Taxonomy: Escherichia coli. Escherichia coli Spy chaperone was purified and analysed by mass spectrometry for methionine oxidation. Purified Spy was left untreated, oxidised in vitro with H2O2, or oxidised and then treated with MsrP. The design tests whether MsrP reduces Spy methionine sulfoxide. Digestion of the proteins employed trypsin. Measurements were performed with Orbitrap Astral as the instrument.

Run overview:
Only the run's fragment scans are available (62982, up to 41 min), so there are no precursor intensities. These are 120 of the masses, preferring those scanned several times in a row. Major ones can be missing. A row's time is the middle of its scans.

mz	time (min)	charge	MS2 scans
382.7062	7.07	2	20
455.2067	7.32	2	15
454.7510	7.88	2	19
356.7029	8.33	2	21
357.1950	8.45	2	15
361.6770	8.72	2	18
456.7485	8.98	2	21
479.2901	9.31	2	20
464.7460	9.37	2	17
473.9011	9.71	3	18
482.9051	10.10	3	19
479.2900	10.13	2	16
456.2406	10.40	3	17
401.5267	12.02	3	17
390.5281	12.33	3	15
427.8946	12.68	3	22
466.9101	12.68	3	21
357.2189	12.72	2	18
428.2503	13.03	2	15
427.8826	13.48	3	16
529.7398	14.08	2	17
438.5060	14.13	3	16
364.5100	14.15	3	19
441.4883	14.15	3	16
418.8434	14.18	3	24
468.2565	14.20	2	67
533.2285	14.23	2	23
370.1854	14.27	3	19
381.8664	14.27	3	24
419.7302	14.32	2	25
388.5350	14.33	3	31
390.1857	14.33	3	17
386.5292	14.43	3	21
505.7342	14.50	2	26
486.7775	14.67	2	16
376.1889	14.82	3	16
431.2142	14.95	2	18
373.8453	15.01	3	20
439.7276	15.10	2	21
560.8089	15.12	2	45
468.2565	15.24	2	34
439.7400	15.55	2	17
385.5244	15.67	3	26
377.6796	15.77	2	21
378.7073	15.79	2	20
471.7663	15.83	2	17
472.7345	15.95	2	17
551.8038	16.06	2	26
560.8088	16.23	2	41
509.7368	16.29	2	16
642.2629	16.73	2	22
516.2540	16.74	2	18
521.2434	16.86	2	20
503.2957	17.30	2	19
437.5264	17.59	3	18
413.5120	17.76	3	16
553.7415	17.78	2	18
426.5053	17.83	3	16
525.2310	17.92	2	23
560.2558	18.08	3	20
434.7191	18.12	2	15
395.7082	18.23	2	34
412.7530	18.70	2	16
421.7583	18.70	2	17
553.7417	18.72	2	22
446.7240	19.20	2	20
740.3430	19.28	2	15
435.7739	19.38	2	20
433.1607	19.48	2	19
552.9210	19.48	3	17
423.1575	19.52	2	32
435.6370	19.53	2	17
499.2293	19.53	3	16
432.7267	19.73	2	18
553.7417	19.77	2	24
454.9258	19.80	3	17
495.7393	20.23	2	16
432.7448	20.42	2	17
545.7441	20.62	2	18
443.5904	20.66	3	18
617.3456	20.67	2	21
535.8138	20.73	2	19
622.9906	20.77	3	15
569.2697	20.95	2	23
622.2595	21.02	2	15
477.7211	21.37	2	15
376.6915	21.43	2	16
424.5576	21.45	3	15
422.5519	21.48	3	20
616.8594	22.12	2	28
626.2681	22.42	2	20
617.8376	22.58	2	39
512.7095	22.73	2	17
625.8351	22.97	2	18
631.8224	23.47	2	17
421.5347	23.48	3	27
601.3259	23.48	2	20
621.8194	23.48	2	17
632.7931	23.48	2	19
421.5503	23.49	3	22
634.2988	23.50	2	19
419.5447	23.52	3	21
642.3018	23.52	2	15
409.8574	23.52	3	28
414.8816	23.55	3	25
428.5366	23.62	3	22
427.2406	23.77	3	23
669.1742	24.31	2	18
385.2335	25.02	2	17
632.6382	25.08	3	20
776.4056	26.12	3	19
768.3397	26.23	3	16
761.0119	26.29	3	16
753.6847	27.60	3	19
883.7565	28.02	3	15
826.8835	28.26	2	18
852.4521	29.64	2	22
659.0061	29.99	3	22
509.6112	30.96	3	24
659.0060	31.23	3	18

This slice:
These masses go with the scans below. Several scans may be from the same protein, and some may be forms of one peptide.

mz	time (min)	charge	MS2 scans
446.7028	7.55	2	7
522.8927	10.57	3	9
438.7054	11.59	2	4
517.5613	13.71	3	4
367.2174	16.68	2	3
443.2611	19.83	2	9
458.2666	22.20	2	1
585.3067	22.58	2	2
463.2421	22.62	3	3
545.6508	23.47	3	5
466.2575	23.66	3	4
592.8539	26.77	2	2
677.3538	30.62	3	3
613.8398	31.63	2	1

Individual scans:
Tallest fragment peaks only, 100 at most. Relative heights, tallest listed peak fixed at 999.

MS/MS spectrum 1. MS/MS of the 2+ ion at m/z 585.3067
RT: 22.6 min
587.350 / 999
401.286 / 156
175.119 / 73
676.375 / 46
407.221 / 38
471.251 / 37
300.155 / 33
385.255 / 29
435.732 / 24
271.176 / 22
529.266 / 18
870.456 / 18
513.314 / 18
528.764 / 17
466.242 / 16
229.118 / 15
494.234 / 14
Proposed sequence: LDAGHYQPLR, firm
From: 23S rRNA (guanine(745)-N(1))-methyltransferase (rlmA, P36999)
Fragment assignments: y1 at 175.119; b2 at 229.118; y2-NH3 at 271.176; b3 at 300.155; y3 at 385.255; y6^2+ at 407.221; y7^2+ at 435.732; a5 at 466.242; y8^2+ at 471.251; b5 at 494.234; y4 at 513.314; y9^2+ at 528.764; y9^2+ M+1 at 529.266; y5 at 676.375; y7 at 870.456

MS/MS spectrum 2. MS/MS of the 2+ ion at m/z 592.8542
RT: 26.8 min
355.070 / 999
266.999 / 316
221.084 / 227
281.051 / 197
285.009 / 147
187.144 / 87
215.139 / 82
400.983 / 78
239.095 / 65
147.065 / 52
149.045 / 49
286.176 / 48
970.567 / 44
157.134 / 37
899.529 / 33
Proposed sequence: TLALLEQQLR, tentative
From: Ribosomal RNA large subunit methyltransferase G (rlmG, Q8XAK8), if the peptide is right
Fragment assignments: a2 at 187.144; b2 at 215.139; b3 at 286.176; y7 at 899.529; y8 at 970.567

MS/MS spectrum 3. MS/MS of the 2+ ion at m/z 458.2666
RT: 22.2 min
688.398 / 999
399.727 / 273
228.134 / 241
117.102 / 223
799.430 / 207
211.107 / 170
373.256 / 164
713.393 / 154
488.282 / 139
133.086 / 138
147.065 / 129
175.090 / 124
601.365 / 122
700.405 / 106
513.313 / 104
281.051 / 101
Proposed sequence: VQSLDVVR, firm
From: Large ribosomal subunit protein uL3 (rplC, P60440)
Fragment assignments: b2-NH3 at 211.107; b2 at 228.134; y3 at 373.256; y7-H2O^2+ at 399.727; y4 at 488.282; y5 at 601.365; y6 at 688.398; y7-NH3 at 799.430

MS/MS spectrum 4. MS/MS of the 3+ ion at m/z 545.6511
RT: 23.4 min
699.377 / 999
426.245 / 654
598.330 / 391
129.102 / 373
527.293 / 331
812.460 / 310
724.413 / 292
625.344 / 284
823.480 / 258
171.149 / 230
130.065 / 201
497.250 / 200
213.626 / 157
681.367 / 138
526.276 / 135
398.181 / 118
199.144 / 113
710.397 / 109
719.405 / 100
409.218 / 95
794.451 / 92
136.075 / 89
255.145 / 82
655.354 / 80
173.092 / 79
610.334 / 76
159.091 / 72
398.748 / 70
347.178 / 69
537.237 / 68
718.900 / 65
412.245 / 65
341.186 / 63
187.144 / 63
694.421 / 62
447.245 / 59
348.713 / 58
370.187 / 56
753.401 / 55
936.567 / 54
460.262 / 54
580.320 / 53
Proposed sequence: VVKPGGWVITATPGPR, good
From: 23S rRNA (guanine(745)-N(1))-methyltransferase (rlmA, P36999)
Fragment assignments: immonium W at 159.091; a2 at 171.149; TA internal at 173.092; b2 at 199.144; y4^2+ at 213.626; y2-NH3 at 255.145; y7-H2O^2+ at 341.186; PGGW internal at 398.181; y4-NH3 at 409.218; b8^2+ at 412.245; y4 at 426.245; PGGWV internal at 497.250; y5 at 527.293; y6-H2O at 580.320; y6 at 598.330; PGGWVI internal at 610.334; y7-H2O at 681.367; y7 at 699.377; y14^2+ at 718.900; y14^2+ M+1 at 719.405; b7 at 724.413; y8-H2O at 794.451; y8 at 812.460; b8 at 823.480; b9 at 936.567

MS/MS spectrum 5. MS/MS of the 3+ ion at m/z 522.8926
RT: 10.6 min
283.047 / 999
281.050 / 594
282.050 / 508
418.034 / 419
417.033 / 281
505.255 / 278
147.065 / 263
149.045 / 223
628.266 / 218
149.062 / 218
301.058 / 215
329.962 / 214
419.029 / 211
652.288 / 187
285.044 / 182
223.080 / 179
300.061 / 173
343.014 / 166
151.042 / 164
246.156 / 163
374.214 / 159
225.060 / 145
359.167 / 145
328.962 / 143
Proposed sequence: SRDPGDSAEM[Oxidation]MQAR, good
From: 23S rRNA (guanine(745)-N(1))-methyltransferase (rlmA, P36999)
Fragment assignments: y2 at 246.156; b3 at 359.167; y3 at 374.214; y4 at 505.255; b6 at 628.266; y5 at 652.288

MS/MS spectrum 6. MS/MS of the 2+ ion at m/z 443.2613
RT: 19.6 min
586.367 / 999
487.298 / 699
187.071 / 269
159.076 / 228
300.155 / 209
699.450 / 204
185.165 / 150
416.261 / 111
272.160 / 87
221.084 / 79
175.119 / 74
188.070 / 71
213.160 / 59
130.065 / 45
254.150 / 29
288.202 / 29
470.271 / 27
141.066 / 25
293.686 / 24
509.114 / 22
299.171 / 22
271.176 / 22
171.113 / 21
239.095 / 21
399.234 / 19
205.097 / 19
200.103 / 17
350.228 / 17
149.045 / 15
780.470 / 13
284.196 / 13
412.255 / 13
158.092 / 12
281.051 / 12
Proposed sequence: DAIVAQLR, firm
From: 23S rRNA (guanine(745)-N(1))-methyltransferase (rlmA, P36999)
Fragment assignments: y1-NH3 at 158.092; a2 at 159.076; VA internal at 171.113; y1 at 175.119; IV-CO internal at 185.165; b2 at 187.071; AQ internal at 200.103; IV internal at 213.160; y2-NH3 at 271.176; a3 at 272.160; AIV internal at 284.196; y2 at 288.202; y5^2+ at 293.686; VAQ internal at 299.171; b3 at 300.155; y6^2+ at 350.228; y3-NH3 at 399.234; IVAQ internal at 412.255; y3 at 416.261; y4-NH3 at 470.271; y4 at 487.298; y5 at 586.367; y6 at 699.450

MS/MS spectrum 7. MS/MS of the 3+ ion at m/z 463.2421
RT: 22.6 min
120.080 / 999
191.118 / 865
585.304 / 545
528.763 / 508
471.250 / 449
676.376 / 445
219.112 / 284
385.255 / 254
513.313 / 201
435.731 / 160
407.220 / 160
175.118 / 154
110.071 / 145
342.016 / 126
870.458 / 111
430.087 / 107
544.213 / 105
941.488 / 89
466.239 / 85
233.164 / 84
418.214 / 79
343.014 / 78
Compared with scan 1, the neutral mass is about 218.11 Da heavier. Shared peaks include that scan's y3, y4, y5, y6^2+, y7, y7^2+, y8^2+ and y9^2+.
Proposed sequence: AFLDAGHYQPLR, firm
From: 23S rRNA (guanine(745)-N(1))-methyltransferase (rlmA, P36999)
Fragment assignments: immonium H at 110.071; immonium F at 120.080; y1 at 175.118; a2 at 191.118; b2 at 219.112; y3 at 385.255; y6^2+ at 407.220; y7^2+ at 435.731; y8^2+ at 471.250; y4 at 513.313; y9^2+ at 528.763; y10^2+ at 585.304; y5 at 676.376; y7 at 870.458; y8 at 941.488

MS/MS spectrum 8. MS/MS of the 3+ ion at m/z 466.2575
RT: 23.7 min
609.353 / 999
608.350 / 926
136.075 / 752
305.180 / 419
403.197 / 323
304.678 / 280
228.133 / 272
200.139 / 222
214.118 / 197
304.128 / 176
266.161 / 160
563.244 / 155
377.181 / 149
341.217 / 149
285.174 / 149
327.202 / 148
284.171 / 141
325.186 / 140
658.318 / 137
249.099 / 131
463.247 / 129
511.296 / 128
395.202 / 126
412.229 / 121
Proposed sequence: EGYVNLLPVQHK, good
From: 23S rRNA (guanine(745)-N(1))-methyltransferase (rlmA, P36999)
Fragment assignments: immonium Y at 136.075; NL-CO internal at 200.139; VN internal at 214.118; NL internal at 228.133; y2-H2O at 266.161; y2 at 284.171; y5^2+ at 304.678; PVQ internal at 325.186; VNL internal at 327.202; NLL internal at 341.217; YVN internal at 377.181; y3-NH3 at 395.202; y3 at 412.229; y4 at 511.296; b5 at 563.244; y5 at 608.350; b6-H2O at 658.318

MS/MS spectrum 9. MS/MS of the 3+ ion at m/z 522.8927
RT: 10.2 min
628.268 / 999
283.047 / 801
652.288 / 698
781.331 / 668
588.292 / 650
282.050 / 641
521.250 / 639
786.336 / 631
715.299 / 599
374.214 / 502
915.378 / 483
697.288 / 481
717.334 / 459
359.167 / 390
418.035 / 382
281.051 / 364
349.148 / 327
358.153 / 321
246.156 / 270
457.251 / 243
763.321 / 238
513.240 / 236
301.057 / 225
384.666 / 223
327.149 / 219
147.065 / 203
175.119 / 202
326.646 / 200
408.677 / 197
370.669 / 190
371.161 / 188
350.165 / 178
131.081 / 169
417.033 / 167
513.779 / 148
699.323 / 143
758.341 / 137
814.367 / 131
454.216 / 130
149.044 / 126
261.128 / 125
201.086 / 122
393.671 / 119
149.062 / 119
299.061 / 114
The same precursor as scan 5 and at about the same time. A modification may sit on another residue here, which would move the fragments between the two sites. Recurring here: that scan's b3, b6, y2, y3 and y5.
Proposed sequence: SRDPGDSAEMM[Oxidation]QAR, firm
From: 23S rRNA (guanine(745)-N(1))-methyltransferase (rlmA, P36999)
Fragment assignments: y1 at 175.119; AE internal at 201.086; y2 at 246.156; y4^2+ at 261.128; y5^2+ at 326.646; b7-H2O^2+ at 349.148; b7^2+ at 358.153; b3 at 359.167; y3 at 374.214; b8-H2O^2+ at 384.666; b8^2+ at 393.671; y4-CH4SO at 457.251; b5 at 513.240; y4 at 521.250; y5-CH4SO at 588.292; b6 at 628.268; y5 at 652.288; b7-H2O at 697.288; b7 at 715.299; y6-CH4SO at 717.334; a8 at 758.341; y6-H2O at 763.321; y6 at 781.331; b8 at 786.336; b9 at 915.378

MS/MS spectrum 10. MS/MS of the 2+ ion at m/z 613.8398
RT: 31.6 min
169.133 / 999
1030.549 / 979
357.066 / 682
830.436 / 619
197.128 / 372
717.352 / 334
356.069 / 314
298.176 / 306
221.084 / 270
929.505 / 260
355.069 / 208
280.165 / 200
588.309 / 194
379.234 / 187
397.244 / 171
Proposed sequence: PVTVIEVEANR, firm
From: Large ribosomal subunit protein uL3 (rplC, P60440)
Fragment assignments: a2 at 169.133; b2 at 197.128; b3-H2O at 280.165; b3 at 298.176; b4-H2O at 379.234; b4 at 397.244; y5 at 588.309; y6 at 717.352; y7 at 830.436; y8 at 929.505; y9 at 1030.549

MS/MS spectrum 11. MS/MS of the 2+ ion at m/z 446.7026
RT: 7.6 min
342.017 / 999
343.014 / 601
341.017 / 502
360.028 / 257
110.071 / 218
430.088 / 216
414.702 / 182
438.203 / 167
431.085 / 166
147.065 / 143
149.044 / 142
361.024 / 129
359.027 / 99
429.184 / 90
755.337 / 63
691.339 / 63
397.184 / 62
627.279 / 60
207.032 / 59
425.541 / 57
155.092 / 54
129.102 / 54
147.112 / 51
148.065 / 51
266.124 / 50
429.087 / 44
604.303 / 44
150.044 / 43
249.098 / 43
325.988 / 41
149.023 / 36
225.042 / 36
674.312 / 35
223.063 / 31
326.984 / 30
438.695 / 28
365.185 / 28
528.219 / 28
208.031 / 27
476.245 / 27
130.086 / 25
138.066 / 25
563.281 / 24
Proposed sequence: HQFDM[Oxidation]AK, good
From: 23S rRNA (guanine(745)-N(1))-methyltransferase (rlmA, P36999)
Fragment assignments: immonium H at 110.071; y1-H2O at 129.102; y1-NH3 at 130.086; y1 at 147.112; b2-NH3 at 249.098; b2 at 266.124; y3 at 365.185; parent-CH4SO^2+ at 414.702; b4 at 528.219; y5-CH4SO at 563.281; y5 at 627.279; y6-CH4SO at 691.339; y6 at 755.337

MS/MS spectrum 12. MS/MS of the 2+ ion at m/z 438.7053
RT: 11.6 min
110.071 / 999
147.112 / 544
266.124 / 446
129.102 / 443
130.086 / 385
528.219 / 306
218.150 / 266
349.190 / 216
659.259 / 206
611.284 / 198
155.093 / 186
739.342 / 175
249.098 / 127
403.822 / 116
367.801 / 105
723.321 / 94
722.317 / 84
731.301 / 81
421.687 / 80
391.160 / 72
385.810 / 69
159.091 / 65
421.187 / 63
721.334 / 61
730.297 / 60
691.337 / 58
Compared with scan 11, the neutral mass is about 15.99 Da lighter. Recurring here: that scan's b2, b4 and y1. Moved by the same mass: that scan's y3 to 349.190, y5 to 611.284, y6 to 739.342.
Proposed sequence: HQFDMAK, firm
From: 23S rRNA (guanine(745)-N(1))-methyltransferase (rlmA, P36999)
Fragment assignments: immonium H at 110.071; y1-H2O at 129.102; y1-NH3 at 130.086; y1 at 147.112; y2 at 218.150; b2-NH3 at 249.098; b2 at 266.124; y3 at 349.190; QFD internal at 391.160; b4 at 528.219; y5 at 611.284; b5 at 659.259; y6-H2O at 721.334; y6-NH3 at 722.317; b6 at 730.297; y6 at 739.342

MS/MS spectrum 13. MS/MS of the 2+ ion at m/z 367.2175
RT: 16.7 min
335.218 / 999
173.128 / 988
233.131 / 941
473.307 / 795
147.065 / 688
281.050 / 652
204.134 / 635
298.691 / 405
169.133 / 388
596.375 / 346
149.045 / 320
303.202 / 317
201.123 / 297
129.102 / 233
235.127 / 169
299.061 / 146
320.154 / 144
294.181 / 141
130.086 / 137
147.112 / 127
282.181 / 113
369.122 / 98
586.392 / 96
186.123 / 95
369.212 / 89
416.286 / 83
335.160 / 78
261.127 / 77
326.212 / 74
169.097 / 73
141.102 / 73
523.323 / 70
Proposed sequence: M[Oxidation]IGLVGK, firm
From: Large ribosomal subunit protein uL3 (rplC, P60440)
Fragment assignments: y1-H2O at 129.102; y1-NH3 at 130.086; y1 at 147.112; y2-H2O at 186.123; y2 at 204.134; a2 at 233.131; b2 at 261.127; y3 at 303.202; parent-CH4SO^2+ at 335.218; y4 at 416.286; y5 at 473.307; b6-CH4SO at 523.323; y6 at 586.392

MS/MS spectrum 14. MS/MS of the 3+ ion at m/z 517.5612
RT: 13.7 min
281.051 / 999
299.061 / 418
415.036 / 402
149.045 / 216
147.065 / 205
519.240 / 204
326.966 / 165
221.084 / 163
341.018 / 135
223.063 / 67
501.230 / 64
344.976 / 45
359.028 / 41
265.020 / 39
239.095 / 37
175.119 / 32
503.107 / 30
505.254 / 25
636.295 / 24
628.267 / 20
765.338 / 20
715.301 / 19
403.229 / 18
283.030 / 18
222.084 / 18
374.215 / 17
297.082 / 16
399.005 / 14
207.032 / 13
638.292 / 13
Relative to scan 5, the neutral mass is about 15.99 Da lighter. The peaks in common include scan 5's b6, y3 and y4. Shifted by that mass: that scan's y5 to 636.295.
Proposed sequence: SRDPGDSAEMMQAR, good
From: 23S rRNA (guanine(745)-N(1))-methyltransferase (rlmA, P36999)
Fragment assignments: y1 at 175.119; y3 at 374.215; y4 at 505.254; b6 at 628.267; y5 at 636.295; b7 at 715.301; y6 at 765.338

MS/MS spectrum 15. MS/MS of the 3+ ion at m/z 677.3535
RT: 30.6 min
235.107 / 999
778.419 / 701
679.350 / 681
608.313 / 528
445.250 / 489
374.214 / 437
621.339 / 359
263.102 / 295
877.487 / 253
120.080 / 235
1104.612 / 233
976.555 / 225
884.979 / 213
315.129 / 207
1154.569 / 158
Proposed sequence: DFNEALVHQVVVAYAAGAR, firm
From: Large ribosomal subunit protein uL4 (rplD, P60725)
Fragment assignments: immonium F at 120.080; a2 at 235.107; b2 at 263.102; NEA internal at 315.129; y4 at 374.214; y5 at 445.250; y6 at 608.313; y12^2+ at 621.339; y7 at 679.350; y8 at 778.419; y9 at 877.487; y10 at 976.555; y11 at 1104.612

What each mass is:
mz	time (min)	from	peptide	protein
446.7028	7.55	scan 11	HQFDM[Oxidation]AK	rlmA
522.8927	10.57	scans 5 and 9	SRDPGDSAEMM[Oxidation]QAR	rlmA
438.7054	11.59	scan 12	HQFDMAK	rlmA
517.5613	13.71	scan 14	SRDPGDSAEMMQAR	rlmA
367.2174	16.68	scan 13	M[Oxidation]IGLVGK	rplC
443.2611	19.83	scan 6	DAIVAQLR	rlmA
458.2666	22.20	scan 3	VQSLDVVR	rplC
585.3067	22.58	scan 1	LDAGHYQPLR	rlmA
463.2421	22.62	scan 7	AFLDAGHYQPLR	rlmA
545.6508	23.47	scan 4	VVKPGGWVITATPGPR	rlmA
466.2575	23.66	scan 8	EGYVNLLPVQHK	rlmA
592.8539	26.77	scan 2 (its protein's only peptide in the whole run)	TLALLEQQLR (uncertain)	rlmG, if the peptide is right (rests on one peptide)
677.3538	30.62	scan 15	DFNEALVHQVVVAYAAGAR	rplD
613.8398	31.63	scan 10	PVTVIEVEANR	rplC

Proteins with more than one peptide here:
- Scans 1, 4, 5, 6, 7, 8, 9, 11, 12 and 14: 7 peptides of 23S rRNA (guanine(745)-N(1))-methyltransferase (rlmA, P36999). These scans cover residues 25-43, 45-58, 60-79 and 167-182 of its 269 residues.
- Scans 3, 10 and 13: 3 peptides of Large ribosomal subunit protein uL3 (rplC, P60440). These scans cover residues 1-7, 23-33 and 172-179 of its 209 residues.